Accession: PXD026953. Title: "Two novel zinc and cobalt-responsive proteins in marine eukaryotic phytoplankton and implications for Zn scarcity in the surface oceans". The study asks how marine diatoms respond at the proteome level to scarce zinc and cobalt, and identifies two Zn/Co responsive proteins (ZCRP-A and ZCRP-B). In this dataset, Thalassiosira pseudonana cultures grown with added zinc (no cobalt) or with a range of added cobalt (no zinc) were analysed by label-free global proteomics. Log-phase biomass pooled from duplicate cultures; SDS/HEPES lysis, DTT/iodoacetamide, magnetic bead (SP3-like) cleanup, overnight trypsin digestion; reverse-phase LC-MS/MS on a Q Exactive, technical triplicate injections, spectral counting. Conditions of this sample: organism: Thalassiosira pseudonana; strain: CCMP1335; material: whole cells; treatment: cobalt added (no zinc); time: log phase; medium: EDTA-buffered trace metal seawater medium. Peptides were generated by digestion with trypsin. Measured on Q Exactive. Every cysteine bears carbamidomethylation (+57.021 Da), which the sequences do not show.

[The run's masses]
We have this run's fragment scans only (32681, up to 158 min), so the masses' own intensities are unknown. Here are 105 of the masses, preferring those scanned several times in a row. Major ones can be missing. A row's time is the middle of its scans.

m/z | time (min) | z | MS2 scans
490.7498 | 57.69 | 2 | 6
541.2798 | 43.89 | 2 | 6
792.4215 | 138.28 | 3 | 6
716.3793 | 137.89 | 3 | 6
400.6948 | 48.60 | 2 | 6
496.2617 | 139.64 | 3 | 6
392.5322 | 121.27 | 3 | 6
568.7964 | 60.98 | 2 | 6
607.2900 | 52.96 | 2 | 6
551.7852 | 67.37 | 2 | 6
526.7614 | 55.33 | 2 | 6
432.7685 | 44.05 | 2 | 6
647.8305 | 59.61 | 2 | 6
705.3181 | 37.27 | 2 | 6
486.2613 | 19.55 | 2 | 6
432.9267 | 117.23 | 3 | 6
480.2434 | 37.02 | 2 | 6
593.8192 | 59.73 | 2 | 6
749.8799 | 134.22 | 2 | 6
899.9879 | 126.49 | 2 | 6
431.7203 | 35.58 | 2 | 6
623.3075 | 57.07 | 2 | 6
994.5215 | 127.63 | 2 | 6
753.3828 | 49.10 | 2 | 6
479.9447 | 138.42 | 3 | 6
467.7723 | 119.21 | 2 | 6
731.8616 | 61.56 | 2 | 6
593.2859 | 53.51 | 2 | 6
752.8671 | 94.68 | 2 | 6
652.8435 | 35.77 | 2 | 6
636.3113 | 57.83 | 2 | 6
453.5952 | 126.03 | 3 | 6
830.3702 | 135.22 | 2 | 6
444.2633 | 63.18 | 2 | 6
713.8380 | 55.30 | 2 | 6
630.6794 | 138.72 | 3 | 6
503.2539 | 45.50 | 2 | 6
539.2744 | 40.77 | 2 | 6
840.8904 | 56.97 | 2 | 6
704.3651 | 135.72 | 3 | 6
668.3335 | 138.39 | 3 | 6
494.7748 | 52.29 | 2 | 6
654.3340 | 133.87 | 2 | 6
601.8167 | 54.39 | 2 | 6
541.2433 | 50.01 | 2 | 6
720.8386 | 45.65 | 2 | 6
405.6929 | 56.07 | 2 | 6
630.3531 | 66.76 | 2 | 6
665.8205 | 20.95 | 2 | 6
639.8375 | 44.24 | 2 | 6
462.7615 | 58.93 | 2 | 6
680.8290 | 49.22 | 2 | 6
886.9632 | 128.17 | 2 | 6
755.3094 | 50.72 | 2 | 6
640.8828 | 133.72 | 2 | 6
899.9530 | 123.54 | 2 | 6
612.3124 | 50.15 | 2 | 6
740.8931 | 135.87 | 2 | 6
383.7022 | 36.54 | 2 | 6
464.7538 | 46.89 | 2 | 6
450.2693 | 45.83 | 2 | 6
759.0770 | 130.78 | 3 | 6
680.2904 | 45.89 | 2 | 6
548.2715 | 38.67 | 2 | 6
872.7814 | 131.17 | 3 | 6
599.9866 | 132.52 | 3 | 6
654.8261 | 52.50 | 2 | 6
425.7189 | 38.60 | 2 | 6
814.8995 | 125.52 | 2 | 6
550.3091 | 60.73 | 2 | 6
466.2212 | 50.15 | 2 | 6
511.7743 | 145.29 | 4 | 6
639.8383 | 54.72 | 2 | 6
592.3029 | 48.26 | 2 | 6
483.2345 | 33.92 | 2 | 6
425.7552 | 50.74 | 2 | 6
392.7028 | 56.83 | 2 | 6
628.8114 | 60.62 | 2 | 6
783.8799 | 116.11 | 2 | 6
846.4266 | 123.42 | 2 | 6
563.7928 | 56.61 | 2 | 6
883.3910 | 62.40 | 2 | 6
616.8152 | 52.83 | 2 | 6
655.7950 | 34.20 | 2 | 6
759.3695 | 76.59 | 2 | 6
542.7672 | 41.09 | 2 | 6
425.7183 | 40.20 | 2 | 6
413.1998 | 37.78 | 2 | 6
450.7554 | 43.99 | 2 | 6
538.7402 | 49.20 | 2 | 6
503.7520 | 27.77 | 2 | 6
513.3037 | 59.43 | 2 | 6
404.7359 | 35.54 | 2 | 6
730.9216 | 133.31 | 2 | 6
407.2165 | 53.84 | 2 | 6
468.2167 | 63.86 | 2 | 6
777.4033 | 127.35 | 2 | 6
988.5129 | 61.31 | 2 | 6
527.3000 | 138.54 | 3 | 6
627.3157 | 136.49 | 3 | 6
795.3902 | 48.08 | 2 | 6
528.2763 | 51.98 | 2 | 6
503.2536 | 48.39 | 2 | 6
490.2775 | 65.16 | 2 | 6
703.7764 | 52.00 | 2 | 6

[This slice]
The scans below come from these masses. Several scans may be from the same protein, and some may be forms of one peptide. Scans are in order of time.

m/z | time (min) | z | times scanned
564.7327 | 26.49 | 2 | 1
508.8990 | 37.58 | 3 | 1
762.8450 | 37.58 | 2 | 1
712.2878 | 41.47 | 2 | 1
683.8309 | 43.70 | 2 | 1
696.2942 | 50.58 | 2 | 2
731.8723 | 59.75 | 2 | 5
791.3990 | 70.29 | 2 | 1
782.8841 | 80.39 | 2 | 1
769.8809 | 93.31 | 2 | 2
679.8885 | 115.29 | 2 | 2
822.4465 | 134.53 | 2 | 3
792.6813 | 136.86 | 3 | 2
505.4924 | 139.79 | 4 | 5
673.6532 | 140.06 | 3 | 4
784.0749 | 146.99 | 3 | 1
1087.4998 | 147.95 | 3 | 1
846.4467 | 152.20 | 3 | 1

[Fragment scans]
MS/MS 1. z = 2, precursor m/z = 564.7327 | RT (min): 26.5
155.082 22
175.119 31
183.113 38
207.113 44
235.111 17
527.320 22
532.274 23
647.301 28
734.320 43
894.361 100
Top hit: YACSDVEER
Match confidence: near certain, 99%
Protein: Uncharacterized protein (THAPSDRAFT_23753, B8C6W1, Thalassiosira pseudonana)
Peak annotations:
155.082 22 n/a
175.119 31 y1+
183.113 38 n/a
207.113 44 a2+
235.111 17 b2+
527.320 22 n/a
532.274 23 y4+
647.301 28 y5+
734.320 43 n/a
894.361 100 y7+

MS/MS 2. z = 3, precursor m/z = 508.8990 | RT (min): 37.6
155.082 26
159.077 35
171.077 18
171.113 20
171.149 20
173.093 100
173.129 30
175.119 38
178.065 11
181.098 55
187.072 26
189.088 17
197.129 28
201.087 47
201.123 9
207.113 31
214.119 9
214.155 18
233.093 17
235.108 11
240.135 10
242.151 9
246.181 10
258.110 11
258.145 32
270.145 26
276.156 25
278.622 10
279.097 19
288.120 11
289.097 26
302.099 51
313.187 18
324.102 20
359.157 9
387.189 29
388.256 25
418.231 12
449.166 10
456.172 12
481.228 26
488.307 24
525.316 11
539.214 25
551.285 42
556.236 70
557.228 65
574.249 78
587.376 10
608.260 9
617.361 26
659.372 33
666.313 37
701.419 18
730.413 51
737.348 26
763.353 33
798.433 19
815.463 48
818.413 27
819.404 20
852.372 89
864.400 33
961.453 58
Top hit: KDDNTVDADFQEK
Match confidence: near certain, 99%
Protein: Chaperone, heat shock protein 70 (dnaK, B5YMV8, Thalassiosira pseudonana)
Peak annotations:
155.082 26 n/a
159.077 35 n/a
171.077 18 b3-H2O++
171.113 20 n/a
171.149 20 n/a
173.093 100 n/a
173.129 30 n/a
175.119 38 n/a
178.065 11 n/a
181.098 55 n/a
187.072 26 n/a
189.088 17 n/a
197.129 28 n/a
201.087 47 n/a
201.123 9 n/a
207.113 31 n/a
214.119 9 n/a
214.155 18 n/a
233.093 17 n/a
235.108 11 n/a
240.135 10 n/a
242.151 9 n/a
246.181 10 n/a
258.110 11 n/a
258.145 32 y2-H2O+
270.145 26 n/a
276.156 25 y2+
278.622 10 b5-H2O++
279.097 19 n/a
288.120 11 n/a
289.097 26 n/a
302.099 51 internal-DAD
313.187 18 n/a
324.102 20 n/a
359.157 9 b3+
387.189 29 y3-NH3+
388.256 25 n/a
418.231 12 n/a
449.166 10 internal-DADF
456.172 12 b4-NH3+
481.228 26 n/a
488.307 24 n/a
525.316 11 n/a
539.214 25 n/a
551.285 42 y4+
556.236 70 b5-H2O+
557.228 65 n/a
574.249 78 b5+
587.376 10 n/a
608.260 9 n/a
617.361 26 n/a
659.372 33 n/a
666.313 37 y5+
701.419 18 n/a
730.413 51 n/a
737.348 26 y6+
763.353 33 n/a
798.433 19 n/a
815.463 48 n/a
818.413 27 n/a
819.404 20 n/a
852.372 89 y7+
864.400 33 n/a
961.453 58 n/a

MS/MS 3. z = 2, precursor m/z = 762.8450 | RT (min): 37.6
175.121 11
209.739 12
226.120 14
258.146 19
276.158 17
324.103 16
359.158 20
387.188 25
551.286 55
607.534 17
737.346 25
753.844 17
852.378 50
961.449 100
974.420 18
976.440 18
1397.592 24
The same neutral mass as scan 2, at another charge and at about the same time. Shared peaks include that scan's b3+, y2+, y4+, y6+ and y7+.
Top hit: KDDNTVDADFQEK
Match confidence: very likely, 90%
Protein: Chaperone, heat shock protein 70 (dnaK, B5YMV8, Thalassiosira pseudonana)
Peak annotations:
175.121 11 n/a
209.739 12 n/a
226.120 14 b2-H2O+
258.146 19 y2-H2O+
276.158 17 y2+
324.103 16 n/a
359.158 20 b3+
387.188 25 y3-NH3+
551.286 55 y4+
607.534 17 n/a
737.346 25 y6+
753.844 17 p-H2O++
852.378 50 y7+
961.449 100 n/a
974.420 18 b9+
976.440 18 n/a
1397.592 24 n/a

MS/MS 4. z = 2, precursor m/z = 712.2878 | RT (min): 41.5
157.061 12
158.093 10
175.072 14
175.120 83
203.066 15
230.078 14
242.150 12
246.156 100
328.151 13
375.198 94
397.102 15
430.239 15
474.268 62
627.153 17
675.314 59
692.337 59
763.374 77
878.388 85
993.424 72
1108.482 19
Top hit: SDNNDDAW[+31.9898]VEAR
Match confidence: very likely, 90%
Protein: Chaperone, heat shock protein 70 (dnaK, B5YMV8, Thalassiosira pseudonana)
Peak annotations:
157.061 12 n/a
158.093 10 y1-NH3+
175.072 14 a2+
175.120 83 y1+
203.066 15 b2+
230.078 14 internal-DN
242.150 12 n/a
246.156 100 y2+
328.151 13 n/a
375.198 94 y3+
397.102 15 n/a
430.239 15 n/a
474.268 62 y4+
627.153 17 n/a
675.314 59 y5-NH3+
692.337 59 y5+
763.374 77 y6+
878.388 85 y7+
993.424 72 y8+
1108.482 19 n/a

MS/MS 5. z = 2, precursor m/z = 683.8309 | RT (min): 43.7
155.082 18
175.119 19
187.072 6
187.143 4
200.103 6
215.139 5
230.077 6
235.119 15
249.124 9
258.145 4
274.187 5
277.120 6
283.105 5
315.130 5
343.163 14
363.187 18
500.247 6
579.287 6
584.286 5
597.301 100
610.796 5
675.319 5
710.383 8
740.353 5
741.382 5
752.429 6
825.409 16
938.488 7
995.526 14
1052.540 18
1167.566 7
Top hit: GAADGGLDIPHSEK
Match confidence: near certain, 99%
Protein: RL5, ribosomal protein 5, 60S large ribosomal subunit (RL5, B5YLN7, Thalassiosira pseudonana)
Peak annotations:
155.082 18 n/a
175.119 19 n/a
187.072 6 internal-AD
187.143 4 n/a
200.103 6 b3+
215.139 5 n/a
230.077 6 internal-DGG
235.119 15 internal-PH
249.124 9 n/a
258.145 4 y2-H2O+
274.187 5 n/a
277.120 6 n/a
283.105 5 n/a
315.130 5 b4+
343.163 14 internal-DGGL
363.187 18 y3+
500.247 6 y4+
579.287 6 y5-H2O+
584.286 5 y11++
597.301 100 y5+
610.796 5 y12-H2O++
675.319 5 p-NH3++
710.383 8 y6+
740.353 5 n/a
741.382 5 n/a
752.429 6 n/a
825.409 16 y7+
938.488 7 y8+
995.526 14 y9+
1052.540 18 y10+
1167.566 7 y11+

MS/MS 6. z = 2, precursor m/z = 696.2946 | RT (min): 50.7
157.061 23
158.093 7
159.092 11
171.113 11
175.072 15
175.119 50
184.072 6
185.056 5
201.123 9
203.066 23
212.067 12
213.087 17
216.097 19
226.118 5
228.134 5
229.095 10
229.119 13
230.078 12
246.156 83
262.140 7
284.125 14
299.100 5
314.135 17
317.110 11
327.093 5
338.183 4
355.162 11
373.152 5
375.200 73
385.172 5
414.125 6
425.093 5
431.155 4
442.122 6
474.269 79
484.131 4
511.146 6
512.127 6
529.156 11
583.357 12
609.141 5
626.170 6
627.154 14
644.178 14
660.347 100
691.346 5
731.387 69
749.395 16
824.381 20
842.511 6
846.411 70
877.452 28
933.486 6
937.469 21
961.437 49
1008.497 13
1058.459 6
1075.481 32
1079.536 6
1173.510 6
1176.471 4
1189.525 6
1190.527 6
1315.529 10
Against scan 4, the neutral mass is about 31.99 Da lighter. The peaks in common include that scan's b2+, y1+, y2+, y3+ and y4+. Moved by the same mass: scan 4's y5+ to 660.347, y6+ to 731.387, y7+ to 846.411, y8+ to 961.437.
Top hit: SDNNDDAWVEAR
Match confidence: near certain, 99%
Protein: Chaperone, heat shock protein 70 (dnaK, B5YMV8, Thalassiosira pseudonana)
Peak annotations:
157.061 23 n/a
158.093 7 y1-NH3+
159.092 11 Imm-W
171.113 11 n/a
175.072 15 a2+
175.119 50 y1+
184.072 6 n/a
185.056 5 b2-H2O+
201.123 9 internal-VE-CO
203.066 23 b2+
212.067 12 n/a
213.087 17 n/a
216.097 19 n/a
226.118 5 n/a
228.134 5 n/a
229.095 10 internal-NN
229.119 13 internal-VE
230.078 12 internal-DN
246.156 83 y2+
262.140 7 n/a
284.125 14 n/a
299.100 5 b3-H2O+
314.135 17 n/a
317.110 11 b3+
327.093 5 n/a
338.183 4 n/a
355.162 11 n/a
373.152 5 internal-DAW
375.200 73 y3+
385.172 5 n/a
414.125 6 b4-NH3+
425.093 5 n/a
431.155 4 b4+
442.122 6 n/a
474.269 79 y4+
484.131 4 n/a
511.146 6 n/a
512.127 6 n/a
529.156 11 b5-NH3+
583.357 12 n/a
609.141 5 n/a
626.170 6 n/a
627.154 14 n/a
644.178 14 b6-NH3+
660.347 100 y5+
691.346 5 n/a
731.387 69 y6+
749.395 16 n/a
824.381 20 n/a
842.511 6 n/a
846.411 70 y7+
877.452 28 n/a
933.486 6 n/a
937.469 21 n/a
961.437 49 y8+
1008.497 13 n/a
1058.459 6 y9-NH3+
1075.481 32 y9+
1079.536 6 n/a
1173.510 6 n/a
1176.471 4 n/a
1189.525 6 y10+
1190.527 6 y10+ isotope
1315.529 10 n/a
Further peaks fit a co-eluting peptide: TPDAAIEGNYVDK (2+), giving y2+ 262.140, b3+ 314.135, b4+ 385.172, y7+ 824.381, y8+ 937.469, y9+ 1008.497, y10+ 1079.536

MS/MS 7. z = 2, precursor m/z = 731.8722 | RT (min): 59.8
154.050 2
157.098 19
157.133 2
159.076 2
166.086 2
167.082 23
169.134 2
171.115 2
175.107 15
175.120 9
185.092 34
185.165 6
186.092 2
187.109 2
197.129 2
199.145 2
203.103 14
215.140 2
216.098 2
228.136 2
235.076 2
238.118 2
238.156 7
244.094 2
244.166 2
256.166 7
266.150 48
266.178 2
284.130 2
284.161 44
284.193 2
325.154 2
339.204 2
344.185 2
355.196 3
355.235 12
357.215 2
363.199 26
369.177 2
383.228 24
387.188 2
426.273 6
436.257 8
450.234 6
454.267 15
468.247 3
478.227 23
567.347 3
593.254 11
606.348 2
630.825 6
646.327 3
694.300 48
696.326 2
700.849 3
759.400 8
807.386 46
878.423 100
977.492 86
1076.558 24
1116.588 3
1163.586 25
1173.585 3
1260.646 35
Top hit: TTPSVVAITDDSTR
Match confidence: near certain, 99%
Protein: Chaperone, heat shock protein 70 (dnaK, B5YMV8, Thalassiosira pseudonana)
Peak annotations:
154.050 2 n/a
157.098 19 n/a
157.133 2 n/a
159.076 2 n/a
166.086 2 n/a
167.082 23 n/a
169.134 2 n/a
171.115 2 internal-VA
175.107 15 a2+
175.120 9 y1+
185.092 34 b2-H2O+
185.165 6 n/a
186.092 2 n/a
187.109 2 internal-SV
197.129 2 internal-IT-H2O
199.145 2 internal-VV
203.103 14 b2+
215.140 2 internal-IT
216.098 2 n/a
228.136 2 n/a
235.076 2 n/a
238.118 2 n/a
238.156 7 n/a
244.094 2 n/a
244.166 2 n/a
256.166 7 n/a
266.150 48 internal-PSV-H2O
266.178 2 n/a
284.130 2 n/a
284.161 44 internal-PSV
284.193 2 n/a
325.154 2 n/a
339.204 2 n/a
344.185 2 n/a
355.196 3 n/a
355.235 12 n/a
357.215 2 internal-SVVA
363.199 26 y3+
369.177 2 b4-H2O+
383.228 24 internal-PSVV
387.188 2 b4+
426.273 6 n/a
436.257 8 n/a
450.234 6 n/a
454.267 15 internal-PSVVA
468.247 3 b5-H2O+
478.227 23 y4+
567.347 3 n/a
593.254 11 y5+
606.348 2 n/a
630.825 6 y12++
646.327 3 n/a
694.300 48 y6+
696.326 2 n/a
700.849 3 n/a
759.400 8 n/a
807.386 46 y7+
878.423 100 y8+
977.492 86 y9+
1076.558 24 y10+
1116.588 3 n/a
1163.586 25 y11+
1173.585 3 n/a
1260.646 35 y12+

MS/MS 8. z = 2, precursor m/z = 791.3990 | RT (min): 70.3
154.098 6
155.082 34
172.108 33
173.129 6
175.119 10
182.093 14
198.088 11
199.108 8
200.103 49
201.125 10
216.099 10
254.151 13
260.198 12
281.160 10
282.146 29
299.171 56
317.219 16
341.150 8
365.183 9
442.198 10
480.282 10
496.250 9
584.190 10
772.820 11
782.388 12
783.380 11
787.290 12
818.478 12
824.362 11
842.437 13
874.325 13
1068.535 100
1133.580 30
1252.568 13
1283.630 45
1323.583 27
Top hit: QAVTNPENTFYAVK
Match confidence: very likely, 90%
Protein: Chaperone, heat shock protein 70 (dnaK, B5YMV8, Thalassiosira pseudonana)
Peak annotations:
154.098 6 n/a
155.082 34 n/a
172.108 33 a2+
173.129 6 internal-VT-CO
175.119 10 n/a
182.093 14 b2-H2O+
198.088 11 internal-TN-H2O
199.108 8 n/a
200.103 49 b2+
201.125 10 internal-VT
216.099 10 internal-TN
254.151 13 n/a
260.198 12 n/a
281.160 10 b3-H2O+
282.146 29 b3-NH3+
299.171 56 b3+
317.219 16 y3+
341.150 8 n/a
365.183 9 n/a
442.198 10 n/a
480.282 10 y4+
496.250 9 b5-H2O+
584.190 10 n/a
772.820 11 n/a
782.388 12 p-H2O++
783.380 11 n/a
787.290 12 n/a
818.478 12 n/a
824.362 11 n/a
842.437 13 y7+
874.325 13 n/a
1068.535 100 y9+
1133.580 30 n/a
1252.568 13 n/a
1283.630 45 y11+
1323.583 27 n/a

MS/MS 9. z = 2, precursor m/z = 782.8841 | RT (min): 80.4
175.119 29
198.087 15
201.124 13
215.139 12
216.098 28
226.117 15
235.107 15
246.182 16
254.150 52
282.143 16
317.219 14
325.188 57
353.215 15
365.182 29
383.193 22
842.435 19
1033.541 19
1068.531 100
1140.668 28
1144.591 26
Relative to scan 8, this peptide measures about 17.03 Da lighter. Shared peaks include that scan's y3+, y7+ and y9+. Shifted by that mass: scan 8's b3+ to 282.143.
Top hit: [-17.0265]-QAVTNPENTFYAVK
Match confidence: very likely, 90%
Protein: Chaperone, heat shock protein 70 (dnaK, B5YMV8, Thalassiosira pseudonana)
Peak annotations:
175.119 29 n/a
198.087 15 internal-TN-H2O
201.124 13 internal-VT
215.139 12 n/a
216.098 28 internal-TN
226.117 15 n/a
235.107 15 internal-YA
246.182 16 y2+
254.150 52 a3+
282.143 16 b3+
317.219 14 y3+
325.188 57 n/a
353.215 15 n/a
365.182 29 b4-H2O+
383.193 22 b4+
842.435 19 y7+
1033.541 19 n/a
1068.531 100 y9+
1140.668 28 n/a
1144.591 26 n/a

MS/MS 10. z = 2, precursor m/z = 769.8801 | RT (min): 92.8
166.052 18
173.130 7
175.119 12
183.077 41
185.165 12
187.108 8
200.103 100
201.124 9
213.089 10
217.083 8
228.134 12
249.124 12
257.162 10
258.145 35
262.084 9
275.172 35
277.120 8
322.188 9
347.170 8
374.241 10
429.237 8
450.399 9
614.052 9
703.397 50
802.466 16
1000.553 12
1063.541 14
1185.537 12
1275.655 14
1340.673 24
Top hit: AQFENM[+15.9949]VSELVQK
Match confidence: near certain, 99%
Protein: Chaperone, heat shock protein 70 (dnaK, B5YMV8, Thalassiosira pseudonana)
Peak annotations:
166.052 18 n/a
173.130 7 n/a
175.119 12 n/a
183.077 41 b2-NH3+
185.165 12 n/a
187.108 8 internal-VS
200.103 100 b2+
201.124 9 n/a
213.089 10 n/a
217.083 8 internal-SE
228.134 12 internal-VQ
249.124 12 internal-FE-CO
257.162 10 y2-H2O+
258.145 35 y2-NH3+
262.084 9 internal-NM[+15.9949]
275.172 35 y2+
277.120 8 internal-FE
322.188 9 n/a
347.170 8 b3+
374.241 10 y3+
429.237 8 internal-VSEL
450.399 9 n/a
614.052 9 n/a
703.397 50 y6+
802.466 16 y7+
1000.553 12 n/a
1063.541 14 y9+
1185.537 12 n/a
1275.655 14 y11-CH4SO+
1340.673 24 n/a

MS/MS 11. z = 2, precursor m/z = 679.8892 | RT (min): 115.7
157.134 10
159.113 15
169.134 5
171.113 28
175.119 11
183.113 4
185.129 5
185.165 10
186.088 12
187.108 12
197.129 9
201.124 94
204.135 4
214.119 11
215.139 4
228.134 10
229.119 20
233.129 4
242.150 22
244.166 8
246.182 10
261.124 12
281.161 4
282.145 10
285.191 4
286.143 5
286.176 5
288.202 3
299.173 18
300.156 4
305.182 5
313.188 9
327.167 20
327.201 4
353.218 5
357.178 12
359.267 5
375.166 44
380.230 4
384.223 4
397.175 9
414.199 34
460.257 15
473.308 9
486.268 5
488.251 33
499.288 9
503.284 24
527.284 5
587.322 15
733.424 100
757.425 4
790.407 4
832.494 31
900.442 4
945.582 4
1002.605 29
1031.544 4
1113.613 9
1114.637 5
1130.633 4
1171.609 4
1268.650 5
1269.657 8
Top hit: DIQGLVPYNIVK
Match confidence: near certain, 99%
Protein: Chaperone, heat shock protein 70 (dnaK, B5YMV8, Thalassiosira pseudonana)
Peak annotations:
157.134 10 n/a
159.113 15 n/a
169.134 5 internal-VP-CO
171.113 28 internal-GL
175.119 11 n/a
183.113 4 n/a
185.129 5 n/a
185.165 10 n/a
186.088 12 internal-QG
187.108 12 n/a
197.129 9 internal-VP
201.124 94 a2+
204.135 4 n/a
214.119 11 n/a
215.139 4 n/a
228.134 10 internal-NI
229.119 20 b2+
233.129 4 internal-PY-CO
242.150 22 internal-IQ
244.166 8 n/a
246.182 10 y2+
261.124 12 internal-PY
281.161 4 n/a
282.145 10 n/a
285.191 4 n/a
286.143 5 n/a
286.176 5 n/a
288.202 3 n/a
299.173 18 internal-IQG
300.156 4 n/a
305.182 5 n/a
313.188 9 n/a
327.167 20 n/a
327.201 4 internal-NIV
353.218 5 n/a
357.178 12 b3+
359.267 5 y3+
375.166 44 internal-PYN
380.230 4 n/a
384.223 4 n/a
397.175 9 b4-NH3+
414.199 34 b4+
460.257 15 n/a
473.308 9 y4+
486.268 5 n/a
488.251 33 internal-PYNI
499.288 9 a5+
503.284 24 n/a
527.284 5 b5+
587.322 15 internal-PYNIV
733.424 100 y6+
757.425 4 n/a
790.407 4 n/a
832.494 31 y7+
900.442 4 n/a
945.582 4 y8+
1002.605 29 y9+
1031.544 4 n/a
1113.613 9 n/a
1114.637 5 n/a
1130.633 4 n/a
1171.609 4 n/a
1268.650 5 n/a
1269.657 8 n/a

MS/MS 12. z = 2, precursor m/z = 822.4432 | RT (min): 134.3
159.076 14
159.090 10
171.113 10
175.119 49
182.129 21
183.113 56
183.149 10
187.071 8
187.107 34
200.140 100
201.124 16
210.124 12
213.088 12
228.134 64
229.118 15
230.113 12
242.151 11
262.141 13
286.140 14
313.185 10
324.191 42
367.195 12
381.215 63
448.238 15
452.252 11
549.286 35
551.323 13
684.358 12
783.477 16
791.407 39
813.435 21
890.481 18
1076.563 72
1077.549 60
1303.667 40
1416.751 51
Top hit: QVLGAVGEVLETSVDK
Match confidence: near certain, 99%
Protein: Uncharacterized protein (THAPSDRAFT_4700, B8C018, Thalassiosira pseudonana)
Peak annotations:
159.076 14 internal-GE-CO
159.090 10 n/a
171.113 10 internal-LG
175.119 49 n/a
182.129 21 n/a
183.113 56 n/a
183.149 10 n/a
187.071 8 internal-GE
187.107 34 internal-SV
200.140 100 a2+
201.124 16 internal-EV-CO
210.124 12 b2-H2O+
213.088 12 n/a
228.134 64 b2+
229.118 15 internal-EV
230.113 12 n/a
242.151 11 internal-LGA
262.141 13 y2+
286.140 14 internal-VGE
313.185 10 n/a
324.191 42 b3-NH3+
367.195 12 n/a
381.215 63 b4-NH3+
448.238 15 y4+
452.252 11 b5-NH3+
549.286 35 y5+
551.323 13 b6-NH3+
684.358 12 n/a
783.477 16 n/a
791.407 39 y7+
813.435 21 p-H2O++
890.481 18 y8+
1076.563 72 n/a
1077.549 60 n/a
1303.667 40 y13+
1416.751 51 y14+

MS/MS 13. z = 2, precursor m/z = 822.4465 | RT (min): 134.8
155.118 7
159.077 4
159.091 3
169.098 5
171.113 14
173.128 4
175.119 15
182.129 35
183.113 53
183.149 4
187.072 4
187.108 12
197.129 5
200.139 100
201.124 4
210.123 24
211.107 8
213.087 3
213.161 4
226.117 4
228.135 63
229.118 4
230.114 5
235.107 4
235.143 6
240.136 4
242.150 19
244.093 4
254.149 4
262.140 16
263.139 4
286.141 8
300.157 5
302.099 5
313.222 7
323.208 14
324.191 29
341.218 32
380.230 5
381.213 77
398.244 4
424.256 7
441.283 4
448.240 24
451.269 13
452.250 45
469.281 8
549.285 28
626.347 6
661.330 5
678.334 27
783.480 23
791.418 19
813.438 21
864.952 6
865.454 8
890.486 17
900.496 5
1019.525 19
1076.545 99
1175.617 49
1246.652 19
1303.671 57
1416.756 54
The same precursor as scan 12. Shared peaks include scan 12's b2+, y2+, y4+, y5+, y7+, y8+, y13+ and y14+.
Top hit: QVLGAVGEVLETSVDK
Match confidence: near certain, 99%
Protein: Uncharacterized protein (THAPSDRAFT_4700, B8C018, Thalassiosira pseudonana)
Peak annotations:
155.118 7 n/a
159.077 4 internal-GE-CO
159.091 3 n/a
169.098 5 internal-SV-H2O
171.113 14 internal-LG
173.128 4 n/a
175.119 15 n/a
182.129 35 n/a
183.113 53 n/a
183.149 4 n/a
187.072 4 internal-GE
187.108 12 internal-SV
197.129 5 n/a
200.139 100 a2+
201.124 4 internal-EV-CO
210.123 24 b2-H2O+
211.107 8 b2-NH3+
213.087 3 n/a
213.161 4 internal-VL
226.117 4 n/a
228.135 63 b2+
229.118 4 internal-EV
230.114 5 n/a
235.107 4 n/a
235.143 6 n/a
240.136 4 n/a
242.150 19 internal-LGA
244.093 4 n/a
254.149 4 n/a
262.140 16 y2+
263.139 4 n/a
286.141 8 internal-VGE
300.157 5 n/a
302.099 5 n/a
313.222 7 a3+
323.208 14 b3-H2O+
324.191 29 b3-NH3+
341.218 32 b3+
380.230 5 b4-H2O+
381.213 77 b4-NH3+
398.244 4 b4+
424.256 7 n/a
441.283 4 a5+
448.240 24 y4+
451.269 13 b5-H2O+
452.250 45 b5-NH3+
469.281 8 b5+
549.285 28 y5+
626.347 6 n/a
661.330 5 n/a
678.334 27 y6+
783.480 23 n/a
791.418 19 y7+
813.438 21 p-H2O++
864.952 6 n/a
865.454 8 n/a
890.486 17 y8+
900.496 5 n/a
1019.525 19 y9+
1076.545 99 y10+
1175.617 49 y11+
1246.652 19 y12+
1303.671 57 y13+
1416.756 54 y14+

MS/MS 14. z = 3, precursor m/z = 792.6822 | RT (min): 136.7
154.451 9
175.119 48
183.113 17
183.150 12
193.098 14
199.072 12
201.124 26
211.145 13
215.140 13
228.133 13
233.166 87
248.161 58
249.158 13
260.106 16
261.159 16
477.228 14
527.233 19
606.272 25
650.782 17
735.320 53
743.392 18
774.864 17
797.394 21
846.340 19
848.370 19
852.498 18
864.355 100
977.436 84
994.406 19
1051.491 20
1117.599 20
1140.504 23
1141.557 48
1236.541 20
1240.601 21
Top hit: IFGGHVGEYM[+15.9949]EYLEEEDNTK
Match confidence: very likely, 90%
Protein: RL5, ribosomal protein 5, 60S large ribosomal subunit (RL5, B5YLN7, Thalassiosira pseudonana)
Peak annotations:
154.451 9 n/a
175.119 48 n/a
183.113 17 n/a
183.150 12 n/a
193.098 14 n/a
199.072 12 n/a
201.124 26 n/a
211.145 13 n/a
215.140 13 n/a
228.133 13 n/a
233.166 87 a2+
248.161 58 y2+
249.158 13 n/a
260.106 16 n/a
261.159 16 b2+
477.228 14 y4+
527.233 19 n/a
606.272 25 y5+
650.782 17 n/a
735.320 53 y6+
743.392 18 n/a
774.864 17 n/a
797.394 21 b8+
846.340 19 y7-H2O+
848.370 19 n/a
852.498 18 n/a
864.355 100 y7+
977.436 84 y8+
994.406 19 n/a
1051.491 20 n/a
1117.599 20 n/a
1140.504 23 y9+
1141.557 48 n/a
1236.541 20 b11+
1240.601 21 n/a

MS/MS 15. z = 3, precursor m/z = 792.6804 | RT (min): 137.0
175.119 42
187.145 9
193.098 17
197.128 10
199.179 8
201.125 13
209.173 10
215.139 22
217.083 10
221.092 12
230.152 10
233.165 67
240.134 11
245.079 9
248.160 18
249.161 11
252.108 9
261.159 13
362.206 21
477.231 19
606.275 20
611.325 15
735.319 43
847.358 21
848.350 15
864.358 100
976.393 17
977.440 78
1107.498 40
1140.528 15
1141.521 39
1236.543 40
Same precursor as scan 14 and at about the same time. The peaks in common include scan 14's b11+, y2+, y4+, y5+, y6+, y7+, y8+ and y9+.
Top hit: IFGGHVGEYM[+15.9949]EYLEEEDNTK
Match confidence: near certain, 99%
Protein: RL5, ribosomal protein 5, 60S large ribosomal subunit (RL5, B5YLN7, Thalassiosira pseudonana)
Peak annotations:
175.119 42 n/a
187.145 9 n/a
193.098 17 n/a
197.128 10 n/a
199.179 8 n/a
201.125 13 n/a
209.173 10 n/a
215.139 22 n/a
217.083 10 internal-ED-CO
221.092 12 n/a
230.152 10 y2-H2O+
233.165 67 a2+
240.134 11 n/a
245.079 9 internal-ED
248.160 18 y2+
249.161 11 n/a
252.108 9 internal-GGH
261.159 13 b2+
362.206 21 y3+
477.231 19 y4+
606.275 20 y5+
611.325 15 b6+
735.319 43 y6+
847.358 21 n/a
848.350 15 n/a
864.358 100 y7+
976.393 17 n/a
977.440 78 y8+
1107.498 40 b10+
1140.528 15 y9+
1141.521 39 n/a
1236.543 40 b11+

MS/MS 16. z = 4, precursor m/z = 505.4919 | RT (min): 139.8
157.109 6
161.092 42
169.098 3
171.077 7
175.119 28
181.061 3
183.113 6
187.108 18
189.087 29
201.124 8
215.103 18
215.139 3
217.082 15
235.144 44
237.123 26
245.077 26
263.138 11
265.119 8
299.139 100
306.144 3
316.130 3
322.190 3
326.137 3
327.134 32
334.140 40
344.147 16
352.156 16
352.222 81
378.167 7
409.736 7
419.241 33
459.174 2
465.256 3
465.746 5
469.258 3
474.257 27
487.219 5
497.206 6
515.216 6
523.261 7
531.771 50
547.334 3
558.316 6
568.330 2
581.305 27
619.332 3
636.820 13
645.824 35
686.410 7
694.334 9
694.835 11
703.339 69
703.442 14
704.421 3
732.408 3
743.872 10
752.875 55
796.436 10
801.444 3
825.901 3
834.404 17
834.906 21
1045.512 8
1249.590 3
Top hit: STYYVDEVDEDKRPFR
Match confidence: near certain, 99%
Protein: RL5, ribosomal protein 5, 60S large ribosomal subunit (RL5, B5YLN7, Thalassiosira pseudonana)
Peak annotations:
157.109 6 y1-H2O+
161.092 42 a2+
169.098 3 n/a
171.077 7 b2-H2O+
175.119 28 y1+
181.061 3 n/a
183.113 6 n/a
187.108 18 internal-VD-CO
189.087 29 b2+
201.124 8 n/a
215.103 18 internal-VD
215.139 3 n/a
217.082 15 internal-DE-CO
235.144 44 internal-YV-CO
237.123 26 internal-TY-CO
245.077 26 internal-DE
263.138 11 internal-YV
265.119 8 internal-TY
299.139 100 internal-YY-CO
306.144 3 n/a
316.130 3 n/a
322.190 3 y2+
326.137 3 internal-VDE-H2O
327.134 32 internal-YY
334.140 40 b3-H2O+
344.147 16 internal-VDE
352.156 16 n/a
352.222 81 y5++
378.167 7 internal-YVD
409.736 7 y6++
419.241 33 y3+
459.174 2 internal-DEVD
465.256 3 y7-H2O++
465.746 5 y7-NH3++
469.258 3 n/a
474.257 27 y7++
487.219 5 a4+
497.206 6 b4-H2O+
515.216 6 b4+
523.261 7 y8-NH3++
531.771 50 y8++
547.334 3 n/a
558.316 6 y4-NH3+
568.330 2 n/a
581.305 27 y9++
619.332 3 n/a
636.820 13 y10-H2O++
645.824 35 y10++
686.410 7 y5-NH3+
694.334 9 y11-H2O++
694.835 11 y11-H2O++ isotope
703.339 69 y11++
703.442 14 y5+
704.421 3 n/a
732.408 3 n/a
743.872 10 y12-H2O++
752.875 55 y12++
796.436 10 n/a
801.444 3 y6-NH3+
825.901 3 y13-NH3++
834.404 17 y13++
834.906 21 y13++ isotope
1045.512 8 y8-NH3+
1249.590 3 n/a

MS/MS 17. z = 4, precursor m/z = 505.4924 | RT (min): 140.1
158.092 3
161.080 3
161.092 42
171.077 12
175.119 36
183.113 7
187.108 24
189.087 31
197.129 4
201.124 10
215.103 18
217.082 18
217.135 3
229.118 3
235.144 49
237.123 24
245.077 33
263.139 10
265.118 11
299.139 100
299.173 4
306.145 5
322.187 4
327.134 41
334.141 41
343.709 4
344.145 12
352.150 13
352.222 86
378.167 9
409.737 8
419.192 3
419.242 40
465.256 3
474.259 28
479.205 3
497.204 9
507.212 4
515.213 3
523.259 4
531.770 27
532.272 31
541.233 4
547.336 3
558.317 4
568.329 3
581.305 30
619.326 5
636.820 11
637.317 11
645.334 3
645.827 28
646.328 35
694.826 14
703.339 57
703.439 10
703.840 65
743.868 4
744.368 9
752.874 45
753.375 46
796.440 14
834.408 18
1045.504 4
Same precursor as scan 16 and at about the same time. The peaks in common include that scan's y6++, y7++, y8++, y9++, y10++, y11++, y12++ and y13++.
Top hit: STYYVDEVDEDKRPFR
Match confidence: near certain, 99%
Protein: RL5, ribosomal protein 5, 60S large ribosomal subunit (RL5, B5YLN7, Thalassiosira pseudonana)
Peak annotations:
158.092 3 y1-NH3+
161.080 3 n/a
161.092 42 a2+
171.077 12 b2-H2O+
175.119 36 y1+
183.113 7 n/a
187.108 24 internal-VD-CO
189.087 31 b2+
197.129 4 n/a
201.124 10 internal-EV-CO
215.103 18 internal-VD
217.082 18 internal-DE-CO
217.135 3 n/a
229.118 3 internal-EV
235.144 49 internal-YV-CO
237.123 24 internal-TY-CO
245.077 33 internal-DE
263.139 10 internal-YV
265.118 11 internal-TY
299.139 100 internal-YY-CO
299.173 4 n/a
306.145 5 n/a
322.187 4 y2+
327.134 41 internal-YY
334.141 41 b3-H2O+
343.709 4 y5-NH3++
344.145 12 internal-VDE
352.150 13 b3+
352.222 86 y5++
378.167 9 internal-YVD
409.737 8 y6++
419.192 3 n/a
419.242 40 y3+
465.256 3 y7-H2O++
474.259 28 y7++
479.205 3 n/a
497.204 9 b4-H2O+
507.212 4 internal-YVDE
515.213 3 b4+
523.259 4 y8-NH3++
531.770 27 y8++
532.272 31 y8++ isotope
541.233 4 internal-YYVD
547.336 3 n/a
558.317 4 y4-NH3+
568.329 3 n/a
581.305 30 y9++
619.326 5 n/a
636.820 11 y10-H2O++
637.317 11 y10-NH3++
645.334 3 n/a
645.827 28 y10++
646.328 35 y10++ isotope
694.826 14 y11-NH3++
703.339 57 y11++
703.439 10 y5+
703.840 65 y11++ isotope
743.868 4 y12-H2O++
744.368 9 y12-NH3++
752.874 45 y12++
753.375 46 y12++ isotope
796.440 14 n/a
834.408 18 y13++
1045.504 4 y8-NH3+

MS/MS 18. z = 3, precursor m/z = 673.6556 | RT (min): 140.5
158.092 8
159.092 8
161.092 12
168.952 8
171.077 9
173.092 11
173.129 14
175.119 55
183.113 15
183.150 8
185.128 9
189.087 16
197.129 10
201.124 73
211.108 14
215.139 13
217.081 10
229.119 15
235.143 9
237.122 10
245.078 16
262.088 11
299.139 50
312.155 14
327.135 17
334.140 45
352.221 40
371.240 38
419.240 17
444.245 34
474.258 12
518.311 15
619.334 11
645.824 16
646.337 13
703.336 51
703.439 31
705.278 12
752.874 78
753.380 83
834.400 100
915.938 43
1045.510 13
The same neutral mass as scan 17, at another charge and at about the same time. The peaks in common include scan 17's y3+, y5+, y5++, y7++, y10++, y11++, y12++ and y13++.
Top hit: STYYVDEVDEDKRPFR
Match confidence: near certain, 99%
Protein: RL5, ribosomal protein 5, 60S large ribosomal subunit (RL5, B5YLN7, Thalassiosira pseudonana)
Peak annotations:
158.092 8 y1-NH3+
159.092 8 n/a
161.092 12 a2+
168.952 8 n/a
171.077 9 b2-H2O+
173.092 11 n/a
173.129 14 n/a
175.119 55 y1+
183.113 15 n/a
183.150 8 n/a
185.128 9 n/a
189.087 16 b2+
197.129 10 n/a
201.124 73 internal-EV-CO
211.108 14 internal-EV-H2O
215.139 13 n/a
217.081 10 internal-DE-CO
229.119 15 internal-EV
235.143 9 n/a
237.122 10 n/a
245.078 16 internal-DE
262.088 11 n/a
299.139 50 internal-YY-CO
312.155 14 n/a
327.135 17 internal-YY
334.140 45 b3-H2O+
352.221 40 y5++
371.240 38 n/a
419.240 17 y3+
444.245 34 n/a
474.258 12 y7++
518.311 15 n/a
619.334 11 n/a
645.824 16 y10++
646.337 13 n/a
703.336 51 y11++
703.439 31 y5+
705.278 12 n/a
752.874 78 y12++
753.380 83 y12++ isotope
834.400 100 y13++
915.938 43 y14++
1045.510 13 y8-NH3+

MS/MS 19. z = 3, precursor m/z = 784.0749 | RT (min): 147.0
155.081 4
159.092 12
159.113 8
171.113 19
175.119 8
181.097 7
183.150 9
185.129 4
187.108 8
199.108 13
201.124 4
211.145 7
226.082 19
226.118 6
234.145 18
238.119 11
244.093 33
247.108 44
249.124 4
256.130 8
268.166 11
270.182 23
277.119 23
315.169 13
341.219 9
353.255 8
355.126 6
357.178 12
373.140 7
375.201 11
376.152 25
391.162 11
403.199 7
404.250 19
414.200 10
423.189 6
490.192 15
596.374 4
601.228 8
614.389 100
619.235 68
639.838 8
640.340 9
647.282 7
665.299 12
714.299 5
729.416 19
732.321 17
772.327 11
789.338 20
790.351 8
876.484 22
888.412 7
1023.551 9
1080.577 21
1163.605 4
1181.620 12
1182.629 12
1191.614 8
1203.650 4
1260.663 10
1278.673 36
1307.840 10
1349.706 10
Top hit: unknown

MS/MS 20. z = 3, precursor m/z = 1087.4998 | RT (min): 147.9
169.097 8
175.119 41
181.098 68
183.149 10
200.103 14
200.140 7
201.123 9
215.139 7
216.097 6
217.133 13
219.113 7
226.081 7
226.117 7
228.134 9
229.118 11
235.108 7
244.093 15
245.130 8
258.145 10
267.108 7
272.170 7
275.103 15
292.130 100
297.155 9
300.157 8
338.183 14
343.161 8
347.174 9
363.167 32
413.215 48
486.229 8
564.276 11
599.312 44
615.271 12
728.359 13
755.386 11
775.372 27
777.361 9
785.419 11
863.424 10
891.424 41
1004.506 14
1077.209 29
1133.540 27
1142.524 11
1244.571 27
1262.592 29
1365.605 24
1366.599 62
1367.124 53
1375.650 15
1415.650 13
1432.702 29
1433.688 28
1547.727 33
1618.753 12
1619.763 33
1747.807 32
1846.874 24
Top hit: YQAQFAGYLENEVEADGLEELYESVHEK
Match confidence: near certain, 99%
Protein: RL5, ribosomal protein 5, 60S large ribosomal subunit (RL5, B5YLN7, Thalassiosira pseudonana)
Peak annotations:
169.097 8 n/a
175.119 41 n/a
181.098 68 n/a
183.149 10 n/a
200.103 14 internal-QA
200.140 7 n/a
201.123 9 internal-EV-CO
215.139 7 n/a
216.097 6 internal-EN-CO
217.133 13 n/a
219.113 7 internal-FA
226.081 7 internal-EN-H2O
226.117 7 n/a
228.134 9 n/a
229.118 11 internal-EV
235.108 7 n/a
244.093 15 internal-EN
245.130 8 n/a
258.145 10 y2-H2O+
267.108 7 internal-HE
272.170 7 n/a
275.103 15 b2-NH3+
292.130 100 b2+
297.155 9 n/a
300.157 8 internal-VEA
338.183 14 n/a
343.161 8 internal-NEV
347.174 9 internal-AQF
363.167 32 b3+
413.215 48 y3+
486.229 8 n/a
564.276 11 n/a
599.312 44 y5+
615.271 12 n/a
728.359 13 y6+
755.386 11 n/a
775.372 27 n/a
777.361 9 n/a
785.419 11 n/a
863.424 10 n/a
891.424 41 y7+
1004.506 14 y8+
1077.209 29 n/a
1133.540 27 y9+
1142.524 11 n/a
1244.571 27 y10-H2O+
1262.592 29 y10+
1365.605 24 n/a
1366.599 62 n/a
1367.124 53 n/a
1375.650 15 n/a
1415.650 13 n/a
1432.702 29 y12+
1433.688 28 n/a
1547.727 33 y13+
1618.753 12 y14+
1619.763 33 n/a
1747.807 32 y15+
1846.874 24 y16+

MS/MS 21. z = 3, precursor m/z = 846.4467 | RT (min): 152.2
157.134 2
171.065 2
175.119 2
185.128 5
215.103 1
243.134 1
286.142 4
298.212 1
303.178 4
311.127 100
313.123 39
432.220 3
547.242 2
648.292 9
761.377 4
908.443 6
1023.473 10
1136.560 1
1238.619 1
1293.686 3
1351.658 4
Top hit: IALYGTVLELLNTLDFLTDEQR
Match confidence: very likely, 90%
Protein: Uncharacterized protein (THAPSDRAFT_3715, B8BYK2, Thalassiosira pseudonana)
Peak annotations:
157.134 2 a2+
171.065 2 n/a
175.119 2 y1+
185.128 5 b2+
215.103 1 n/a
243.134 1 n/a
286.142 4 n/a
298.212 1 b3+
303.178 4 y2+
311.127 100 n/a
313.123 39 n/a
432.220 3 y3+
547.242 2 y4+
648.292 9 y5+
761.377 4 y6+
908.443 6 y7+
1023.473 10 y8+
1136.560 1 y9+
1238.619 1 n/a
1293.686 3 n/a
1351.658 4 y11+

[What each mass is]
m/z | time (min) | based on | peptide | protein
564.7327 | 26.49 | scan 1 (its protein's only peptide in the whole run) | YACSDVEER | Uncharacterized protein (B8C6W1) (rests on one peptide)
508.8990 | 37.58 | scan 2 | KDDNTVDADFQEK | dnaK
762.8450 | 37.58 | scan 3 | KDDNTVDADFQEK | dnaK
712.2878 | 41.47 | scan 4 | SDNNDDAW[+31.9898]VEAR | dnaK
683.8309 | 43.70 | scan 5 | GAADGGLDIPHSEK | RL5
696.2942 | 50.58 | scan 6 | SDNNDDAWVEAR | dnaK
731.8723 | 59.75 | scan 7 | TTPSVVAITDDSTR | dnaK
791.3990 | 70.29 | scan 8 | QAVTNPENTFYAVK | dnaK
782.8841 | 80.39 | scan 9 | [-17.0265]-QAVTNPENTFYAVK | dnaK
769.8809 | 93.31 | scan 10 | AQFENM[+15.9949]VSELVQK | dnaK
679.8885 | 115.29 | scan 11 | DIQGLVPYNIVK | dnaK
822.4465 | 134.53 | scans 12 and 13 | QVLGAVGEVLETSVDK | Uncharacterized protein (B8C018)
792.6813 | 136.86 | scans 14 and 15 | IFGGHVGEYM[+15.9949]EYLEEEDNTK | RL5
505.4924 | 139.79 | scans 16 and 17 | STYYVDEVDEDKRPFR | RL5
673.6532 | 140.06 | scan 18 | STYYVDEVDEDKRPFR | RL5
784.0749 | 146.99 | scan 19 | unassigned | -
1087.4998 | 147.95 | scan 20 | YQAQFAGYLENEVEADGLEELYESVHEK | RL5
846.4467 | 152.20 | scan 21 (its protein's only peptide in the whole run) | IALYGTVLELLNTLDFLTDEQR | Uncharacterized protein (B8BYK2) (rests on one peptide)

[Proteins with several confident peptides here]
- Scans 2, 3, 4, 6, 7, 8, 9, 10 and 11: 6 peptides of Chaperone, heat shock protein 70 (dnaK, B5YMV8, Thalassiosira pseudonana). These scans cover residues 72-85, 94-107, 121-144, 336-348 and 652-664 of its 670 residues.
- Scans 5, 14, 15, 16, 17, 18 and 20: 4 peptides of RL5, ribosomal protein 5, 60S large ribosomal subunit (RL5, B5YLN7, Thalassiosira pseudonana). These scans cover residues 137-152, 174-187 and 208-255 of its 306 residues.